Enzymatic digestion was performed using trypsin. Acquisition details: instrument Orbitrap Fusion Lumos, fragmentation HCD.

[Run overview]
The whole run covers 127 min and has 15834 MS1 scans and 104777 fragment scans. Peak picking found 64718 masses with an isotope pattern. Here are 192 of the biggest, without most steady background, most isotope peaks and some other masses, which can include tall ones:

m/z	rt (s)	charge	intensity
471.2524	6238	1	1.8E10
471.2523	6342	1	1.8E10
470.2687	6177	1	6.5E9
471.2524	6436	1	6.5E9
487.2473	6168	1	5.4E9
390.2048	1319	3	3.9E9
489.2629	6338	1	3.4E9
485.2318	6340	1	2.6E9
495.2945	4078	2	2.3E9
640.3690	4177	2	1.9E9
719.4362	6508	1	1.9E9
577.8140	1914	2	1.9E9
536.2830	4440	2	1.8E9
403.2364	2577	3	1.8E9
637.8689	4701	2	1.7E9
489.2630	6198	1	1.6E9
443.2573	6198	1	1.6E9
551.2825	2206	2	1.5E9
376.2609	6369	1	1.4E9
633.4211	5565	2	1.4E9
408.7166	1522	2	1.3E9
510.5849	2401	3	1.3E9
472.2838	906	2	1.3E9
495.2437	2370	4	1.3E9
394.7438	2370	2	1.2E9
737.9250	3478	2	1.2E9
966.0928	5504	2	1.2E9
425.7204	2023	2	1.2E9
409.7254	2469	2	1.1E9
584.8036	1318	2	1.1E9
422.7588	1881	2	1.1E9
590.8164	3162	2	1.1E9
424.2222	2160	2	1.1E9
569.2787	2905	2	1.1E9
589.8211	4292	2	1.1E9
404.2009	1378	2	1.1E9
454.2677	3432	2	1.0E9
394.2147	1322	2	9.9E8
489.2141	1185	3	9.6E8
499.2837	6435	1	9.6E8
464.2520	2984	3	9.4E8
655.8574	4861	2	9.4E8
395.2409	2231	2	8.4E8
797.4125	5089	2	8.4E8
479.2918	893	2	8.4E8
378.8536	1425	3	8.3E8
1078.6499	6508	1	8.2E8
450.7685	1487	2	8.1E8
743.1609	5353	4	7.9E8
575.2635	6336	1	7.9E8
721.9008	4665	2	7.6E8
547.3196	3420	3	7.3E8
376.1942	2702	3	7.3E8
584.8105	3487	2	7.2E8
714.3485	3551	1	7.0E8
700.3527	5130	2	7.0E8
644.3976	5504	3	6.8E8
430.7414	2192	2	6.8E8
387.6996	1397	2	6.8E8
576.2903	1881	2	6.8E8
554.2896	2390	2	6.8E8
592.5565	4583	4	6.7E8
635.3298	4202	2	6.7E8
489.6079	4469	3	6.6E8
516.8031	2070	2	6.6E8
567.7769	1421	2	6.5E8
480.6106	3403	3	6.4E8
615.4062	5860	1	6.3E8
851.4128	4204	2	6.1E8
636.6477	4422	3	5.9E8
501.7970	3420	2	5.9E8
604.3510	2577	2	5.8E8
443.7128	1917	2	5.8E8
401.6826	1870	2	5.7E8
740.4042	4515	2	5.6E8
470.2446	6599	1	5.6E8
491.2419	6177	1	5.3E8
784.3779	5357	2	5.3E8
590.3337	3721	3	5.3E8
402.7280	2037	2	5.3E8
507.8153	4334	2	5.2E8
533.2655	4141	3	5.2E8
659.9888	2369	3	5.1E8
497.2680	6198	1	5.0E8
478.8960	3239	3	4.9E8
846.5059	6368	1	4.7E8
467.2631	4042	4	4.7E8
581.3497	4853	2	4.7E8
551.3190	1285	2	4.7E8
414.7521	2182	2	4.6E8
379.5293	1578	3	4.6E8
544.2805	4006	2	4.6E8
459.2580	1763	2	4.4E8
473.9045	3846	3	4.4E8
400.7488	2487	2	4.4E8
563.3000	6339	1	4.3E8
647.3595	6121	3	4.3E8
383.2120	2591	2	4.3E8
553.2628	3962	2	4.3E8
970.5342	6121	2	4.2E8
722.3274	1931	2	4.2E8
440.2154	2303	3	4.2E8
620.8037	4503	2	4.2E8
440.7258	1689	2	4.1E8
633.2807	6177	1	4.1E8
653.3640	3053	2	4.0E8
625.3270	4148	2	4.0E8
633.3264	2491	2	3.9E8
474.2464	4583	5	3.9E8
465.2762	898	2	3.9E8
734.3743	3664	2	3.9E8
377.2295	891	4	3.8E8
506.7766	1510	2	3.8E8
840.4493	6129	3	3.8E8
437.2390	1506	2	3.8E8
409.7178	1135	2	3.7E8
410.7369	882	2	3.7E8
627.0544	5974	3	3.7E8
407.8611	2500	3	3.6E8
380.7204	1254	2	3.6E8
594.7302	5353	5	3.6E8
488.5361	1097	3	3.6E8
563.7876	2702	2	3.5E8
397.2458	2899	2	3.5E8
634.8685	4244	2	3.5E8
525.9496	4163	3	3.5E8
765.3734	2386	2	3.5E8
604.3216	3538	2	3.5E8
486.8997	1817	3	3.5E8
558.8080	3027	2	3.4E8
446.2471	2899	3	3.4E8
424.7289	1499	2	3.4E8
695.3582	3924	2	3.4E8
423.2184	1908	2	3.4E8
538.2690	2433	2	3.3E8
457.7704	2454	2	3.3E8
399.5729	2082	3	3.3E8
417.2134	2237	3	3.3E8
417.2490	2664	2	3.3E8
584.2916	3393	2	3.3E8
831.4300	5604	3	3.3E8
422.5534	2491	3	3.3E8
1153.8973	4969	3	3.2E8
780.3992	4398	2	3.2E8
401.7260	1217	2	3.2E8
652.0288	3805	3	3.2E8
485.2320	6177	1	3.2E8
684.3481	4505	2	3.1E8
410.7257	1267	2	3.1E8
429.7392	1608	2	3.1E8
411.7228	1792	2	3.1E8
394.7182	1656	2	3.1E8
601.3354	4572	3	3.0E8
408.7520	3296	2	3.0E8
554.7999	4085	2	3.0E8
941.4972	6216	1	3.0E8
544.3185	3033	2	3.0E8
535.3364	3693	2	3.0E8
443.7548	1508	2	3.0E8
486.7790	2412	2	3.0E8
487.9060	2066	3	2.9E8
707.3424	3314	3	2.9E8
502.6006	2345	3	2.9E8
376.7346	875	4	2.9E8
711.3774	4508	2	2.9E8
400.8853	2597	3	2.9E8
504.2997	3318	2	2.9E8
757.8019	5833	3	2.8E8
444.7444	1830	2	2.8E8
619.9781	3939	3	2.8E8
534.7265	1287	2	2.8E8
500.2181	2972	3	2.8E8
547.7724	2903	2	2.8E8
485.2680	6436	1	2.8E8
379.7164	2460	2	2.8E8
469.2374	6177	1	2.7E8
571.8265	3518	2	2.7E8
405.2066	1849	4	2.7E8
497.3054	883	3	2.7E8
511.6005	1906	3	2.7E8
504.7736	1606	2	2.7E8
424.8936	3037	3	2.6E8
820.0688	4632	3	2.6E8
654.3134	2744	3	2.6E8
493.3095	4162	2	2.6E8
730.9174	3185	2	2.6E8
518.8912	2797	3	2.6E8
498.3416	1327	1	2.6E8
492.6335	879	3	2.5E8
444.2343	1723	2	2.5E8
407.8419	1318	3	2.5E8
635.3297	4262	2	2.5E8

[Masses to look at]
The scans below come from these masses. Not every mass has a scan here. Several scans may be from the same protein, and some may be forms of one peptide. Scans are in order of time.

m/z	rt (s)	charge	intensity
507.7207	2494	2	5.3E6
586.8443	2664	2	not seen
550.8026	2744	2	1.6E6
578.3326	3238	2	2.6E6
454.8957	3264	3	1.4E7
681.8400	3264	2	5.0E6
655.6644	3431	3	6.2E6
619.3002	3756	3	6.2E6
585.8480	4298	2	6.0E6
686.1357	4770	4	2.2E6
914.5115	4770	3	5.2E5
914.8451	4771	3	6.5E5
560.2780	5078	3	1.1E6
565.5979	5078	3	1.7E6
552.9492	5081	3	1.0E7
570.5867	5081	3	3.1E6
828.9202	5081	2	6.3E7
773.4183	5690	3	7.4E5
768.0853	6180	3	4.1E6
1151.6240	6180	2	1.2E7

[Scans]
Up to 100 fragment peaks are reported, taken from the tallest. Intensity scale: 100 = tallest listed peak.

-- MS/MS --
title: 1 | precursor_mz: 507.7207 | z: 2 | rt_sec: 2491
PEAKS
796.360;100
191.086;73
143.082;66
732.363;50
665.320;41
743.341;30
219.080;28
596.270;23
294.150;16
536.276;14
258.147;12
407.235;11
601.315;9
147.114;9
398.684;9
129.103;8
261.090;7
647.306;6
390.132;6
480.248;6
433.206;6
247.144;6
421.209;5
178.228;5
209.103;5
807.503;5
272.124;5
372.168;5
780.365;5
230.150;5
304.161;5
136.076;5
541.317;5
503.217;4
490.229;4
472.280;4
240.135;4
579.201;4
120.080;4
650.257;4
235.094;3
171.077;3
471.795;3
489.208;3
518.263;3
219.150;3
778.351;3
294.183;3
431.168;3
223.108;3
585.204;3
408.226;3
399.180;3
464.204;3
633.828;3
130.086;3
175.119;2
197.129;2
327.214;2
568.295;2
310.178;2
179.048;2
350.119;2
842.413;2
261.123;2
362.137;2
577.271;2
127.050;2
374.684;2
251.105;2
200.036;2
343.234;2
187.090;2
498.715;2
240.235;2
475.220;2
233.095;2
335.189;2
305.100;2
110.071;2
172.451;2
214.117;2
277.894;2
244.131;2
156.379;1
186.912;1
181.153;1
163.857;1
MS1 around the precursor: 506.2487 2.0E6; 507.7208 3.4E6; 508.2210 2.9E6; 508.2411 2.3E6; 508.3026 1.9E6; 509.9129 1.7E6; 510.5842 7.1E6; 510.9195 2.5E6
Call: SMMEEIM[Oxidation]K
Match confidence: almost certain
Identified fragments:
y6: 796.360
a2: 191.086
y6-CH4SO: 732.363
y5: 665.320
b2: 219.080
y2: 294.150
y4: 536.276
y3: 407.235
y1: 147.114
y6^2: 398.684
y1-H2O: 129.103
int. ME: 261.090
y5-H2O: 647.306
int. MEE: 390.132
y2-CH4SO: 230.150
int. MEEI: 503.217
y4-CH4SO: 472.280
y4-H2O: 518.263
y6-H2O: 778.351
y7^2: 464.204
y1-NH3: 130.086
b3: 350.119
y3-CH4SO: 343.234
prec-H2O^2: 498.715
int. ME-CO: 233.095
Probable second peptide in the scan: GDVFYEER, charge 2, m/z 507.73; its peaks: y1 175.119, b3 272.124, y2 304.161, y3 433.206, y4 596.270, y5 743.341, y6 842.413

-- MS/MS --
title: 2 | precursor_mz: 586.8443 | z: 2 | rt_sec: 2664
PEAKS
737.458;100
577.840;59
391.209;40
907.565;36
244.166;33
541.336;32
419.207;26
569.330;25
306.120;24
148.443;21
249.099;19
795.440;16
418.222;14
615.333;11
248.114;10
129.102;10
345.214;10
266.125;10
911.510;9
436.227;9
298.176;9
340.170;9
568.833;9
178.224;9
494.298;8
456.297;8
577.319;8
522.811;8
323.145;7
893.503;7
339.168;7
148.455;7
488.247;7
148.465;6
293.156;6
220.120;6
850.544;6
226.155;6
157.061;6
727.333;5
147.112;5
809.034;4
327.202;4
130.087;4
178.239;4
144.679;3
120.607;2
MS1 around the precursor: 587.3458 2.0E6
Call: QHGIPVPVTPK
Match confidence: almost certain
Identified fragments:
y7: 737.458
prec-H2O^2: 577.840
y9: 907.565
y2: 244.166
y5: 541.336
b4-NH3: 419.207
b3-NH3: 306.120
b2-NH3: 249.099
b4-H2O: 418.222
b6-NH3: 615.333
b2-H2O: 248.114
y1-H2O: 129.102
y3: 345.214
b2: 266.125
b9-H2O: 911.510
b4: 436.227
int. PVT: 298.176
int. PVPVT: 494.298
y10^2: 522.811
b3: 323.145
y8: 850.544
y2-H2O: 226.155
y1: 147.112
y3-H2O: 327.202
y1-NH3: 130.087

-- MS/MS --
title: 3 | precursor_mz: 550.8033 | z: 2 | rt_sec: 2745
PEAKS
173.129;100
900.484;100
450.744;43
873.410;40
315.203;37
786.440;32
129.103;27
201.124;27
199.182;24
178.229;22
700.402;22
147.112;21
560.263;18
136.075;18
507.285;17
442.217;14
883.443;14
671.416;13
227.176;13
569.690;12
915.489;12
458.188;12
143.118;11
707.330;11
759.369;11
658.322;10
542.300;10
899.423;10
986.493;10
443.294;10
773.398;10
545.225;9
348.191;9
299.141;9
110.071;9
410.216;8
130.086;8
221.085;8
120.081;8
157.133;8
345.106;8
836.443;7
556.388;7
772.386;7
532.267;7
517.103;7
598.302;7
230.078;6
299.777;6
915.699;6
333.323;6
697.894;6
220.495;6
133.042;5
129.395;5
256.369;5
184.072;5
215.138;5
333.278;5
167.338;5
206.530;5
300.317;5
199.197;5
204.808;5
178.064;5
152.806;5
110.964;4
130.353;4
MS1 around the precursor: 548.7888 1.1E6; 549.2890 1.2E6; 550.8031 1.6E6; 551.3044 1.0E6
Call: SLNDDLKPAK
Match confidence: almost certain
Identified fragments:
a2: 173.129
y8: 900.484
y8^2: 450.744
y3: 315.203
y7: 786.440
y1-H2O: 129.103
b2: 201.124
y1: 147.112
y9^2: 507.285
b8: 883.443
y6: 671.416
int. LNDD: 458.188
y4: 443.294
b5: 545.225
y1-NH3: 130.086
int. NDD: 345.106
y5: 556.388
int. ND: 230.078

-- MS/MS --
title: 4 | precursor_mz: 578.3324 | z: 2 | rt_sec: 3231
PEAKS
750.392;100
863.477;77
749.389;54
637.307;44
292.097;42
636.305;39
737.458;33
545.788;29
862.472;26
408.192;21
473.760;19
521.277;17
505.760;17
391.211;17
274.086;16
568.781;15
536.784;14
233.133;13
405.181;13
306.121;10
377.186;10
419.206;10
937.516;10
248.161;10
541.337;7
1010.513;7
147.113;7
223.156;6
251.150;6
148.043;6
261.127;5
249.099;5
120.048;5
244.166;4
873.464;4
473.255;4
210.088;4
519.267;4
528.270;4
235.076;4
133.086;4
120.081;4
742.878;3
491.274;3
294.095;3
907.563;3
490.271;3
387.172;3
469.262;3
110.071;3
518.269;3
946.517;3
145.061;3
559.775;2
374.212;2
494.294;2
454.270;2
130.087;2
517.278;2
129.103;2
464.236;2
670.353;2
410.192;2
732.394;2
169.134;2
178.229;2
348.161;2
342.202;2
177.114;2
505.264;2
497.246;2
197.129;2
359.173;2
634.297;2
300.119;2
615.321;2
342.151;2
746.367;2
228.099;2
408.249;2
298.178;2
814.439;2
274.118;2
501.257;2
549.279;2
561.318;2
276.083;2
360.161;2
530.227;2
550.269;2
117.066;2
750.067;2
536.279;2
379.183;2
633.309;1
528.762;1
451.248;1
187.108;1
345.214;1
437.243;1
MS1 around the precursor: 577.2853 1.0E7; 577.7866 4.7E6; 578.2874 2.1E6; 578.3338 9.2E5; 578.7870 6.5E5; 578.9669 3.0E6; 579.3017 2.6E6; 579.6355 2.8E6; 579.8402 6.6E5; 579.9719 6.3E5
Relative to scan 2, this peptide measures about 17.02 Da lighter. Recurring here: that scan's y1, y2, y3, y5, y7 and y9. Shifted by that mass: that scan's b2 to 249.099, b3 to 306.121, b4 to 419.206.
Call: [Gln->pyro-Glu]-QHGIPVPVTPK
Match confidence: highly likely
Identified fragments:
y7: 737.458
a4: 391.211
b3: 306.121
b4: 419.206
y5: 541.337
y1: 147.113
b2: 249.099
y2: 244.166
y9: 907.563
imm. H: 110.071
y1-NH3: 130.087
y1-H2O: 129.103
b6: 615.321
y3: 345.214
Probable second peptide in the scan: GSM[Oxidation]ILDIC[Carbamidomethyl]TK, charge 2, m/z 577.29; its peaks: b2 145.061, y2 248.161, b3 292.097, b4 405.181, y3 408.192, b5 518.269, y4 521.277, y5 636.305, y6 749.389, y7 862.472

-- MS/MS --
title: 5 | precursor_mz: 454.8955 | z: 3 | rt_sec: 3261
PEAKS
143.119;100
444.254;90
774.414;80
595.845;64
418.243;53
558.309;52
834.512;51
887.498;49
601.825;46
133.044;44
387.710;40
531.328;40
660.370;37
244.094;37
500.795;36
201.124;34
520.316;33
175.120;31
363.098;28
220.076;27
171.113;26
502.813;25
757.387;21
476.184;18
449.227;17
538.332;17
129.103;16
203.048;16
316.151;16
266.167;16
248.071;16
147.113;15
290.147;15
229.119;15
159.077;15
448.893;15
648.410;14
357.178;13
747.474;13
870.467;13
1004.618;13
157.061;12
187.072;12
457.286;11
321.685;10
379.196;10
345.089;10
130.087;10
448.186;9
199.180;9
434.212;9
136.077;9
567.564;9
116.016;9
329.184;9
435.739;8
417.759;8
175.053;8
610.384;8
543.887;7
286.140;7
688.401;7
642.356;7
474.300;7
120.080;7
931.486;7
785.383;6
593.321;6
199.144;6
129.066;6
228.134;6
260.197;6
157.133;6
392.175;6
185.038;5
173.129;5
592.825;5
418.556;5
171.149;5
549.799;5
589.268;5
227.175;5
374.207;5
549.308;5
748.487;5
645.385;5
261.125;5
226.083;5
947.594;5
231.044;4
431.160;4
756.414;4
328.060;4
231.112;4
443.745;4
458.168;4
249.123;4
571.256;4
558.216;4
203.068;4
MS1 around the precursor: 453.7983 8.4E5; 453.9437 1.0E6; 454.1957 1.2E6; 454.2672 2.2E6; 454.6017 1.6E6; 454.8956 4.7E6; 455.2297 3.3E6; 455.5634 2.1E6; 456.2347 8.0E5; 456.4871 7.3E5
Call: C[Carbamidomethyl]SDILNEIKDR
Match confidence: almost certain
Identified fragments:
y7^2: 444.254
y6: 774.414
y3: 418.243
y9^2: 558.309
y7: 887.498
y10^2: 601.825
a1: 133.044
y6^2: 387.710
y4: 531.328
y5: 660.370
int. NE: 244.094
y8^2: 500.795
int. DI-CO: 201.124
y1: 175.120
b3: 363.098
a2: 220.076
y6-NH3: 757.387
b4: 476.184
prec-H2O^3+i: 449.227
int. SDI: 316.151
y4^2: 266.167
b2: 248.071
y2: 290.147
int. DI: 229.119
prec-H2O^3: 448.893
int. LNE: 357.178
y7-NH3: 870.467
y5-H2O^2: 321.685
y6-NH3^2: 379.196
b3-H2O: 345.089
a4: 448.186
int. IL-CO: 199.180
y7-NH3^2: 435.739
y5-H2O: 642.356
int. LN: 228.134
y10-H2O^2: 592.825
y9-NH3^2: 549.799
b5: 589.268
int. IL: 227.175
y9-H2O^2: 549.308
int. NE-H2O: 226.083
b4-H2O: 458.168
b5-H2O: 571.256
int. SD: 203.068

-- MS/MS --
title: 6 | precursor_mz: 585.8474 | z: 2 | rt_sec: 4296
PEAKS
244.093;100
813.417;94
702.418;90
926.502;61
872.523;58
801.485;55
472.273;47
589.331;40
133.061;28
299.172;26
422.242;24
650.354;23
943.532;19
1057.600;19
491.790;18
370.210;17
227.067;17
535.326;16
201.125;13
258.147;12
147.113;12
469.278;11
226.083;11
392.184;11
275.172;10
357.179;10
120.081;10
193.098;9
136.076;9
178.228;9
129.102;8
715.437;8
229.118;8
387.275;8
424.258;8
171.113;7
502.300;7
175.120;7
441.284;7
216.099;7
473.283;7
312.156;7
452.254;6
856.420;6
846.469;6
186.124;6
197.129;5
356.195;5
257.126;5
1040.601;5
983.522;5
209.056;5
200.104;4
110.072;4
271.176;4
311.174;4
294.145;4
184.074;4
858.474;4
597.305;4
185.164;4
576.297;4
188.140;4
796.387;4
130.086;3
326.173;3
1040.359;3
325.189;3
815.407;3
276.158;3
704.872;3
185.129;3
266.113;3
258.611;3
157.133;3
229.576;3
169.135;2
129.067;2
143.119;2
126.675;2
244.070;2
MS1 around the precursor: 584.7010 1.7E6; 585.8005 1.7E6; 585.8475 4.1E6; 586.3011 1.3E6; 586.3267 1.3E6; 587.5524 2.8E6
Call: LGQAVLSDVLR
Match confidence: almost certain
Identified fragments:
y6: 702.418
y8: 872.523
y7: 801.485
y5: 589.331
b3: 299.172
y10: 1057.600
y9-H2O^2: 491.790
b4: 370.210
b5: 469.278
y3: 387.275
b2: 171.113
y4: 502.300
y1: 175.120
a5: 441.284
b5-NH3: 452.254
int. GQAV: 356.195
int. GQA: 257.126
a3: 271.176
a2: 143.119
Probable second peptide in the scan: DQIYDIFQK, charge 2, m/z 585.30; its peaks: y1 147.113, b2 244.093, y2 275.172, b3 357.179, y3 422.242, y4 535.326, y5 650.354, y6 813.417, y7 926.502

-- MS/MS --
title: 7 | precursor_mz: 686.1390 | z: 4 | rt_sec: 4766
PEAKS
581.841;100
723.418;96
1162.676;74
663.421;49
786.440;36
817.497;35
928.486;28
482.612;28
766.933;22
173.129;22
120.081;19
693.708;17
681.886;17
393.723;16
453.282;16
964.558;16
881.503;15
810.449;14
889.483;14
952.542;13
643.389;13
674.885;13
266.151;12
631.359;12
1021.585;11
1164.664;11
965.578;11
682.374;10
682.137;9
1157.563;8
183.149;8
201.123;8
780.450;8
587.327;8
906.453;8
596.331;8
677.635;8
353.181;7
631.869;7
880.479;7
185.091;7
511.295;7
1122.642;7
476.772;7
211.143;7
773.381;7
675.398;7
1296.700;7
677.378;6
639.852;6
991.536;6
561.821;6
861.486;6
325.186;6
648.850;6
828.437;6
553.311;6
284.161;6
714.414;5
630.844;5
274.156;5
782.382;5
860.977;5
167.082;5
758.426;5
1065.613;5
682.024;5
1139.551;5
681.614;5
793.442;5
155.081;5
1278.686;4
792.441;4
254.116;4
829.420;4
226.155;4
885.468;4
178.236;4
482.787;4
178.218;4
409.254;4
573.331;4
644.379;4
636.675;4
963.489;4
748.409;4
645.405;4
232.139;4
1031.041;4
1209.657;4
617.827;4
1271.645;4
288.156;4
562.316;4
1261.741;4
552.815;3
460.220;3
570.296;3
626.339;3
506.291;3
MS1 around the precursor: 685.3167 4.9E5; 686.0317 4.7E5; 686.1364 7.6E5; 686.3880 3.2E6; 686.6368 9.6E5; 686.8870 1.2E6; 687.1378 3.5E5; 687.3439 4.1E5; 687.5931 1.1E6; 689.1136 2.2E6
Call: KPNIPLPGFGTSSPSVPIATHGQLLGR
Match confidence: highly likely
Identified fragments:
y11^2: 581.841
y14^2: 723.418
y11: 1162.676
b6: 663.421
b8: 817.497
y14^3: 482.612
y15^2: 766.933
imm. F: 120.081
y21^3: 693.708
prec-NH3^4: 681.886
b4: 453.282
b9: 964.558
y8: 881.503
y16^2: 810.449
y18^2: 889.483
y9: 952.542
y6: 643.389
y13^2: 674.885
int. PSV-H2O: 266.151
b10: 1021.585
prec-NH3^4+i: 682.137
int. IP-CO: 183.149
y7: 780.450
b12-H2O^2: 596.331
y18-H2O^2: 880.479
int. SP: 185.091
b10^2: 511.295
b11: 1122.642
y9^2: 476.772
int. IP: 211.143
b13: 1296.700
b13-H2O^2: 639.852
y20^2: 991.536
b11^2: 561.821
y17^2+i: 861.486
int. PNI: 325.186
b13^2: 648.850
b11-NH3^2: 553.311
int. PSV: 284.161
y14-H2O^2: 714.414
y17^2: 860.977
int. SP-H2O: 167.082
y15-NH3^2: 758.426
y10: 1065.613
int. PG: 155.081
b13-H2O: 1278.686
b2: 226.155
b9^2: 482.787
b8^2: 409.254
y11-NH3^2: 573.331
b6-H2O: 645.405
y2: 232.139
y21-H2O^2: 1031.041
b12: 1209.657
y12: 1261.741
b11-H2O^2: 552.815
int. PGFGT: 460.220

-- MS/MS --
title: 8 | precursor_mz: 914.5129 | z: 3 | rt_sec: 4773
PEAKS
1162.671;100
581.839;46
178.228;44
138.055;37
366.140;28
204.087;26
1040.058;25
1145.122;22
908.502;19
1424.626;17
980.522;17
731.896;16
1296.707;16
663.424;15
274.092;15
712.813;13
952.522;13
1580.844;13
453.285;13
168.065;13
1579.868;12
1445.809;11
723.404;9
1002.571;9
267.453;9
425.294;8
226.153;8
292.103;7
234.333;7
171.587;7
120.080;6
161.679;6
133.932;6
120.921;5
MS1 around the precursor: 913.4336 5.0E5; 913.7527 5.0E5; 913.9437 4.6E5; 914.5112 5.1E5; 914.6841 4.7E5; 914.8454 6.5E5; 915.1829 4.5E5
Same neutral mass as scan 7, in a different charge state and at about the same time. The peaks in common include that scan's b2, b4, b6, b13, y9, y11, y11^2 and y14^2.
Call: KPNIPLPGFGTSSPSVPIATHGQLLGR
Match confidence: about even
Identified fragments:
y11: 1162.671
y11^2: 581.839
y21^2: 1040.058
y23^2: 1145.122
prec-H2O^3: 908.502
b15-H2O^2: 731.896
b13: 1296.707
b6: 663.424
y9: 952.522
b4: 453.285
b16: 1579.868
y14: 1445.809
y14^2: 723.404
b2: 226.153
imm. F: 120.080

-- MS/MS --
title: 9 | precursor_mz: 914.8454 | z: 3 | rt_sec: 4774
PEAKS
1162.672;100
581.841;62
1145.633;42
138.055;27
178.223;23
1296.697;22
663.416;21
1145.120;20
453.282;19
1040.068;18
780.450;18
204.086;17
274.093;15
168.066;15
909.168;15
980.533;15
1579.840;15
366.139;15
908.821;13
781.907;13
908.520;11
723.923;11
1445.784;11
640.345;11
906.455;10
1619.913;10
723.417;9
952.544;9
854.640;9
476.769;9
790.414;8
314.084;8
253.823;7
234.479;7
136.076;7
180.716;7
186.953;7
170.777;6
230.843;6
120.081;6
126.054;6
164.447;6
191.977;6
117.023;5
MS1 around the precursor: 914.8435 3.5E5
Call: KPNIPLPGFGTSSPSVPIATHGQLLGR at M+1
Match confidence: highly likely
Identified fragments:
y11: 1162.672
y11^2: 581.841
y11-NH3: 1145.633
b13: 1296.697
b6: 663.416
y23^2: 1145.120
b4: 453.282
y21^2: 1040.068
y7: 780.450
b16: 1579.840
prec-NH3^3: 908.821
b16-NH3^2: 781.907
prec-H2O^3: 908.520
y14^2+i: 723.923
b13-NH3^2: 640.345
y16: 1619.913
y14^2: 723.417
y9: 952.544
y9^2: 476.769
b16^2: 790.414
imm. F: 120.081

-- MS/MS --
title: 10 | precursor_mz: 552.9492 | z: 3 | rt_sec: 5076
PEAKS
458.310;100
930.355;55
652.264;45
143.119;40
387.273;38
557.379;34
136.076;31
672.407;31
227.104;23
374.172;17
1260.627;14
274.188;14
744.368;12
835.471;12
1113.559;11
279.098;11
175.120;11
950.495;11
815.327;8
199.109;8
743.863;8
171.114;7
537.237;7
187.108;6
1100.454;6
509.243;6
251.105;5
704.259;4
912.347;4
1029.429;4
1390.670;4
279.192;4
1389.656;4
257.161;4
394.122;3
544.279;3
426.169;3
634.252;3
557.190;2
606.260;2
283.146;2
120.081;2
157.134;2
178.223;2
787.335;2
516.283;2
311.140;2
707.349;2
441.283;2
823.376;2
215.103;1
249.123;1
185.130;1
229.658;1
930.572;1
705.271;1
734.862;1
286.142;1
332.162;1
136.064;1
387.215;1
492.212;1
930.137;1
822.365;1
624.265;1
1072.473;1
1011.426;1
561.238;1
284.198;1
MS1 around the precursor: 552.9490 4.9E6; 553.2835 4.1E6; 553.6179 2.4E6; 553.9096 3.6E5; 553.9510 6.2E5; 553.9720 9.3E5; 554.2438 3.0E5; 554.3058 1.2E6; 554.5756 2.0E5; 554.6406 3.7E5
Call: GIPEFYDYDVALVR
Match confidence: almost certain
Identified fragments:
y4: 458.310
int. PEFYD: 652.264
a2: 143.119
y3: 387.273
y5: 557.379
imm. Y: 136.076
y6: 672.407
int. PE: 227.104
int. PEF: 374.172
y10: 1260.627
y2: 274.188
y12^2+i: 744.368
y7: 835.471
y9: 1113.559
int. YD: 279.098
y1: 175.120
y8: 950.495
int. PEFYDY: 815.327
int. PE-CO: 199.109
y12^2: 743.863
b2: 171.114
int. PEFY: 537.237
int. DV-CO: 187.108
b9: 1100.454
int. YD-CO: 251.105
y11+i: 1390.670
y5^2: 279.192
y11: 1389.656
y2-NH3: 257.161
b5: 544.279
int. FYD: 426.169
int. YDYD: 557.190
int. FY-CO: 283.146
imm. F: 120.081
int. AL-CO: 157.134
a5: 516.283
int. FY: 311.140
b6: 707.349
y4-NH3: 441.283
int. DV: 215.103
int. AL: 185.130
y4^2: 229.658
y12-H2O^2: 734.862
int. DVA: 286.142
b7: 822.365
a9: 1072.473
int. VAL: 284.198

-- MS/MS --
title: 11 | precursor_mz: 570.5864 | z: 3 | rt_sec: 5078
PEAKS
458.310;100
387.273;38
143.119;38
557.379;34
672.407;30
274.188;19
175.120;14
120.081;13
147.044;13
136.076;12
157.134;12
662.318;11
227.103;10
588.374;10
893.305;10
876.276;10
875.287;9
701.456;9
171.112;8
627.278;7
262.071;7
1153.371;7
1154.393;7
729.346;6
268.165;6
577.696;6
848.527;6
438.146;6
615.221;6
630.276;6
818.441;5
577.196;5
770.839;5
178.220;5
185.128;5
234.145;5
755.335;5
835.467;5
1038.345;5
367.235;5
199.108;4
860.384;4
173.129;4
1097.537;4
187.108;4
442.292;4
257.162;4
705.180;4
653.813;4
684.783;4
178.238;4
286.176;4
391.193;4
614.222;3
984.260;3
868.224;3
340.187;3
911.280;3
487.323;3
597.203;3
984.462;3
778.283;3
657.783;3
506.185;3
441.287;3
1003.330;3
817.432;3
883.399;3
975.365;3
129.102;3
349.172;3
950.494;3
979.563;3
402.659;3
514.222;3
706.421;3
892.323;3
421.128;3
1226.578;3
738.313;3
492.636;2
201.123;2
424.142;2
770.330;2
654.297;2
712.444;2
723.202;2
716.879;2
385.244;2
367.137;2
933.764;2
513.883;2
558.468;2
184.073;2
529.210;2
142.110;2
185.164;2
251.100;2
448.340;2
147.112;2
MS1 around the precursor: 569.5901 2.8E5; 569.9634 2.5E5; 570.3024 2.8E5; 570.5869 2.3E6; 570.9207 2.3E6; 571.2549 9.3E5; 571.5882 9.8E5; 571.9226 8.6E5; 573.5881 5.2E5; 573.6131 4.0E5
Relative to scan 10, this peptide measures about 52.91 Da heavier. The peaks in common include that scan's y1, y2, y3, y4, y5, y6, y7 and y8. Shifted by that mass, divided by the ion's charge: that scan's b7 to 875.287, b9 to 1153.371, y12^2 to 770.330.
Call: GIPEFYDYDVALVR, carrying an iron(III) ion in place of three protons (+52.911 Da) at an undetermined site
Match confidence: highly likely
Identified fragments:
y4: 458.310
y3: 387.273
a2: 143.119
y5: 557.379
y6: 672.407
y2: 274.188
y1: 175.120
imm. F: 120.081
imm. Y: 136.076
int. AL-CO: 157.134
b7: 875.287
b2: 171.112
b9: 1153.371
b3: 268.165
y7-NH3: 818.441
int. AL: 185.128
y7: 835.467
b8: 1038.345
y2-NH3: 257.162
int. PE[Cation:Fe]FYD: 705.180
y4-NH3: 441.287
y8: 950.494
y12^3+i: 514.222
y12^2: 770.330
y12^3: 513.883

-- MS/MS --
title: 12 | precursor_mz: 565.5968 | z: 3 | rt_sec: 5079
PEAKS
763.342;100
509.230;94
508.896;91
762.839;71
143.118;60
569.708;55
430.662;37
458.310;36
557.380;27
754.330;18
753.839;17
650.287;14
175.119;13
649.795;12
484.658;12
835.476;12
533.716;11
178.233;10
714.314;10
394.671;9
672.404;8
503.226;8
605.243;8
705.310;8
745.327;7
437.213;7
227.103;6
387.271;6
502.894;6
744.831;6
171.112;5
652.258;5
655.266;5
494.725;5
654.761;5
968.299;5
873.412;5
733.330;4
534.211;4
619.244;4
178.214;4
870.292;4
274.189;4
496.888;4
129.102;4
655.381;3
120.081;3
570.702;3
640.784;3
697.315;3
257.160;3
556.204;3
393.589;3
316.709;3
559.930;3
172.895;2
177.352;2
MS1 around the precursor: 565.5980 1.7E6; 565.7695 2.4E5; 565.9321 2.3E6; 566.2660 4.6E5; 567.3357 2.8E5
Compared with scan 10, the neutral mass is about 37.94 Da heavier. Recurring here: that scan's b2, y1, y2, y3, y4, y5, y6 and y7. Shifted by that mass, divided by the ion's charge: that scan's y12^2 to 762.839.
Call: GIPEFYDYDVALVR + a calcium ion in place of two protons (+37.947 Da) (site open)
Match confidence: highly likely
Identified fragments:
y12^2+i: 763.342
y12^3+i: 509.230
y12^3: 508.896
y12^2: 762.839
a2: 143.118
y4: 458.310
y5: 557.380
y12-NH3^2: 754.330
y12-H2O^2: 753.839
y1: 175.119
y10^2: 649.795
y7: 835.476
y11^2: 714.314
y6: 672.404
y11-H2O^2: 705.310
y3: 387.271
b2: 171.112
y8^2: 494.725
y2: 274.189
y6-NH3: 655.381
imm. F: 120.081
y10-H2O^2: 640.784
y2-NH3: 257.160
prec-NH3^3: 559.930

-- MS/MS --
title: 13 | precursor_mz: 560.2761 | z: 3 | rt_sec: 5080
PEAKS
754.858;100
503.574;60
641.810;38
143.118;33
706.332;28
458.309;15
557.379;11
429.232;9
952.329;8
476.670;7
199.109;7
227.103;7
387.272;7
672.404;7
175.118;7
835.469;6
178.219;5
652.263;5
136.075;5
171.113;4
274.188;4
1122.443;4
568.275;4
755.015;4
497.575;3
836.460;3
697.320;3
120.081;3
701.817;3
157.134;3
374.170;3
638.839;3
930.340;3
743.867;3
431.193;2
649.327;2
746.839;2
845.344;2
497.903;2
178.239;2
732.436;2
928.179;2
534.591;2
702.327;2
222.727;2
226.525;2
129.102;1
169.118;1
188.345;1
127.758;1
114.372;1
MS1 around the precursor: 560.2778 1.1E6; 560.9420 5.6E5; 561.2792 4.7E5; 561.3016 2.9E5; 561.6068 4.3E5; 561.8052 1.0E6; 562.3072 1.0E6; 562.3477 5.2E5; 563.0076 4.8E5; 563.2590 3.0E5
Compared with scan 10, this peptide measures about 21.98 Da heavier. Shared peaks include that scan's b2, y1, y2, y3, y4, y5, y6 and y7. Moved by the same mass, divided by the ion's charge: that scan's b9 to 1122.443, y12^2 to 754.858.
Call: GIPEFYDYDVALVR + a sodium ion in place of a proton (+21.982 Da) (site open)
Match confidence: highly likely
Identified fragments:
y12^2: 754.858
y12^3: 503.574
y10^2: 641.810
a2: 143.118
y11^2: 706.332
y4: 458.309
y5: 557.379
int. PE-CO: 199.109
int. PE: 227.103
y3: 387.272
y6: 672.404
y1: 175.118
y7: 835.469
imm. Y: 136.075
b2: 171.113
y2: 274.188
b9: 1122.443
y9^2: 568.275
y11-H2O^2: 697.320
imm. F: 120.081
int. PEF: 374.170

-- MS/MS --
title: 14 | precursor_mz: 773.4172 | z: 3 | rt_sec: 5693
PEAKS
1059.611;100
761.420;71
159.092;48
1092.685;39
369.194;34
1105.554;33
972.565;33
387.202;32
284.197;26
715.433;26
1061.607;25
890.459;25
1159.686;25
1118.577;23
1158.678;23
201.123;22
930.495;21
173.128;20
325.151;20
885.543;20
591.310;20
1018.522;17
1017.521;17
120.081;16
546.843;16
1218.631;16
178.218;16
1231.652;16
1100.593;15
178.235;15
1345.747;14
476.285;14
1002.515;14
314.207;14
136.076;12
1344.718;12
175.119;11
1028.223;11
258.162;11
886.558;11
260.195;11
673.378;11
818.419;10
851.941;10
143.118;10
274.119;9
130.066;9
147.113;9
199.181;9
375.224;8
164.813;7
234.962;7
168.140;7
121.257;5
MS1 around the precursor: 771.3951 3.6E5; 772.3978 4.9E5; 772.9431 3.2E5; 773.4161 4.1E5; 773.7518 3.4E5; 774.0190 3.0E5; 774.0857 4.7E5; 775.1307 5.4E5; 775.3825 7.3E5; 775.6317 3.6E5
Call: GLLIGEIM[Oxidation]SAVLSQEGIDSLTR
Match confidence: highly likely
Identified fragments:
y7: 761.420
y10: 1105.554
b3: 284.197
y8: 890.459
b9: 930.495
y5: 591.310
y9: 1018.522
y11: 1218.631
b11: 1100.593
y4: 476.285
y1: 175.119
a2: 143.118

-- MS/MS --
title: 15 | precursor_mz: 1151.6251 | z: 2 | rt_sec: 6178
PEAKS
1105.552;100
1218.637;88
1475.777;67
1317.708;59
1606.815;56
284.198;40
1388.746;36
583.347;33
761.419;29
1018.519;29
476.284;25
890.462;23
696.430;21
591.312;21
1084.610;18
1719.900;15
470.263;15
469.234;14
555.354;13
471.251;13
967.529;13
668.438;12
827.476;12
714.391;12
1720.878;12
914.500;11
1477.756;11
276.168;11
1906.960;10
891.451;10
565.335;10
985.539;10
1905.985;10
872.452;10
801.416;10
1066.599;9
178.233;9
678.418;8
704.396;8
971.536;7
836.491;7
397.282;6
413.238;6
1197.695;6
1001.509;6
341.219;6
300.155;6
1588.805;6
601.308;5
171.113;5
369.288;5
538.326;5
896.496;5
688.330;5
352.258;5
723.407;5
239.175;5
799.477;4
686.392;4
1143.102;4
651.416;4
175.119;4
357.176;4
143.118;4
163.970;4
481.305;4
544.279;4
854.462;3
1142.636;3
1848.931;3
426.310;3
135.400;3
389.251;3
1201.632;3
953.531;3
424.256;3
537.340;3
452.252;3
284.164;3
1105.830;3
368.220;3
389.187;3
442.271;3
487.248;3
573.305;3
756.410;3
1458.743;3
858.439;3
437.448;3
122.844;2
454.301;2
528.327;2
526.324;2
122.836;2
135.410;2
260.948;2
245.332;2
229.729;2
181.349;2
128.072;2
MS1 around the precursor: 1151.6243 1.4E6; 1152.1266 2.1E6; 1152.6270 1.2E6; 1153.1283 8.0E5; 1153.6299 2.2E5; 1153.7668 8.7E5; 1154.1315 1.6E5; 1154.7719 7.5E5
Compared with scan 14, this peptide measures about 15.99 Da lighter. Shared peaks include that scan's y1, y4, y5, y7, y8, y9, y10 and y11. Shifted by that mass: scan 14's b9 to 914.500, b11 to 1084.610.
Call: GLLIGEIMSAVLSQEGIDSLTR
Match confidence: almost certain
Identified fragments:
y10: 1105.552
y11: 1218.637
y14: 1475.777
y12: 1317.708
y15: 1606.815
b3: 284.198
y13: 1388.746
b6: 583.347
y7: 761.419
y9: 1018.519
y4: 476.284
y8: 890.462
b7: 696.430
y5: 591.312
b11: 1084.610
y16: 1719.900
a6: 555.354
b10-H2O: 967.529
a7: 668.438
b8: 827.476
b9: 914.500
y2: 276.168
b6-H2O: 565.335
b10: 985.539
y8-H2O: 872.452
b11-H2O: 1066.599
b7-H2O: 678.418
y6: 704.396
b4: 397.282
int. LIGE: 413.238
b12: 1197.695
int. IGE: 300.155
y15-H2O: 1588.805
y11-NH3^2: 601.308
b2: 171.113
a4: 369.288
b9-H2O: 896.496
a8: 799.477
y6-H2O: 686.392
prec-NH3^2: 1143.102
y1: 175.119
a2: 143.118
y17: 1848.931
a5: 426.310
y3: 389.251
int. MSAV: 389.187
y5-H2O: 573.305
y14-NH3: 1458.743
b5: 454.301

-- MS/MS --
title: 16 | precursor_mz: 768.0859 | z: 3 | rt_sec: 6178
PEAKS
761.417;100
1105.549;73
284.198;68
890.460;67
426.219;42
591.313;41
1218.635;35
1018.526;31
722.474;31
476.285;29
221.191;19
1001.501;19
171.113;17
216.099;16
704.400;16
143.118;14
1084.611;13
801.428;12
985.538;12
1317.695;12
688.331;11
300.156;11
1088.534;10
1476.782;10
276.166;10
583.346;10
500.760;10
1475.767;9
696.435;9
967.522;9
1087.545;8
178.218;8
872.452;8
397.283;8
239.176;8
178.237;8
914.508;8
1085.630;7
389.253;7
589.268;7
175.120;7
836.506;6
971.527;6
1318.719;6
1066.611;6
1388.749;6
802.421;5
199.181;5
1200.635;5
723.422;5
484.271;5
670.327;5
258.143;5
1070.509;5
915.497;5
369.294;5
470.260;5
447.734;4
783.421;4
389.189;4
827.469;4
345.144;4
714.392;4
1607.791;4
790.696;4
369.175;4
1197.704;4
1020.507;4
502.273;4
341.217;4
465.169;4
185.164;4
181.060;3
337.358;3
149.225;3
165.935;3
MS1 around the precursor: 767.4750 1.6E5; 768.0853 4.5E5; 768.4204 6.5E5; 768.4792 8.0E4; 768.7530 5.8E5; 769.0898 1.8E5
Same neutral mass as scan 15, at another charge and at about the same time. Recurring here: scan 15's y7, y8, y9, y10, y11, y12, y13 and y14.
Call: GLLIGEIMSAVLSQEGIDSLTR
Match confidence: almost certain
Identified fragments:
y7: 761.417
y10: 1105.549
b3: 284.198
y8: 890.460
y5: 591.313
y11: 1218.635
y9: 1018.526
y4: 476.285
y9-NH3: 1001.501
b2: 171.113
int. SQ: 216.099
y6: 704.400
a2: 143.118
b11: 1084.611
b10: 985.538
y12: 1317.695
int. IGE: 300.156
y10-NH3: 1088.534
y14+i: 1476.782
y2: 276.166
b6: 583.346
y9-H2O^2: 500.760
y14: 1475.767
b7: 696.435
b10-H2O: 967.522
y10-H2O: 1087.545
y8-H2O: 872.452
b4: 397.283
b9: 914.508
y3: 389.253
y1: 175.120
b11-H2O: 1066.611
y13: 1388.749
y11-H2O: 1200.635
int. SAV: 258.143
int. MSAV: 389.189
b8: 827.469
int. SQE: 345.144
b12: 1197.704

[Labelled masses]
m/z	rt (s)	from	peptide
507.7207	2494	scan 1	SMMEEIM[Oxidation]K
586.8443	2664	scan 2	QHGIPVPVTPK
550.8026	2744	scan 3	SLNDDLKPAK
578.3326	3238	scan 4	[Gln->pyro-Glu]-QHGIPVPVTPK
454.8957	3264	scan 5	C[Carbamidomethyl]SDILNEIKDR
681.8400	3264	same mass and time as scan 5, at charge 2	C[Carbamidomethyl]SDILNEIKDR
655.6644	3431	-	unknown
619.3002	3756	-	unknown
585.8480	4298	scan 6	LGQAVLSDVLR
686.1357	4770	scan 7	KPNIPLPGFGTSSPSVPIATHGQLLGR
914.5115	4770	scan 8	KPNIPLPGFGTSSPSVPIATHGQLLGR (uncertain)
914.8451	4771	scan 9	KPNIPLPGFGTSSPSVPIATHGQLLGR at M+1
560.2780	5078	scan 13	GIPEFYDYDVALVR plus a sodium ion in place of a proton (+21.982 Da), site not determined
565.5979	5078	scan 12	GIPEFYDYDVALVR + a calcium ion in place of two protons (+37.947 Da) (site open)
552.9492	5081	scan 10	GIPEFYDYDVALVR
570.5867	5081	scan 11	GIPEFYDYDVALVR, carrying an iron(III) ion in place of three protons (+52.911 Da) at an undetermined site
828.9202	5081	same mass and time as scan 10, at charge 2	GIPEFYDYDVALVR
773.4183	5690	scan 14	GLLIGEIM[Oxidation]SAVLSQEGIDSLTR
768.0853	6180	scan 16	GLLIGEIMSAVLSQEGIDSLTR
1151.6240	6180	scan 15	GLLIGEIMSAVLSQEGIDSLTR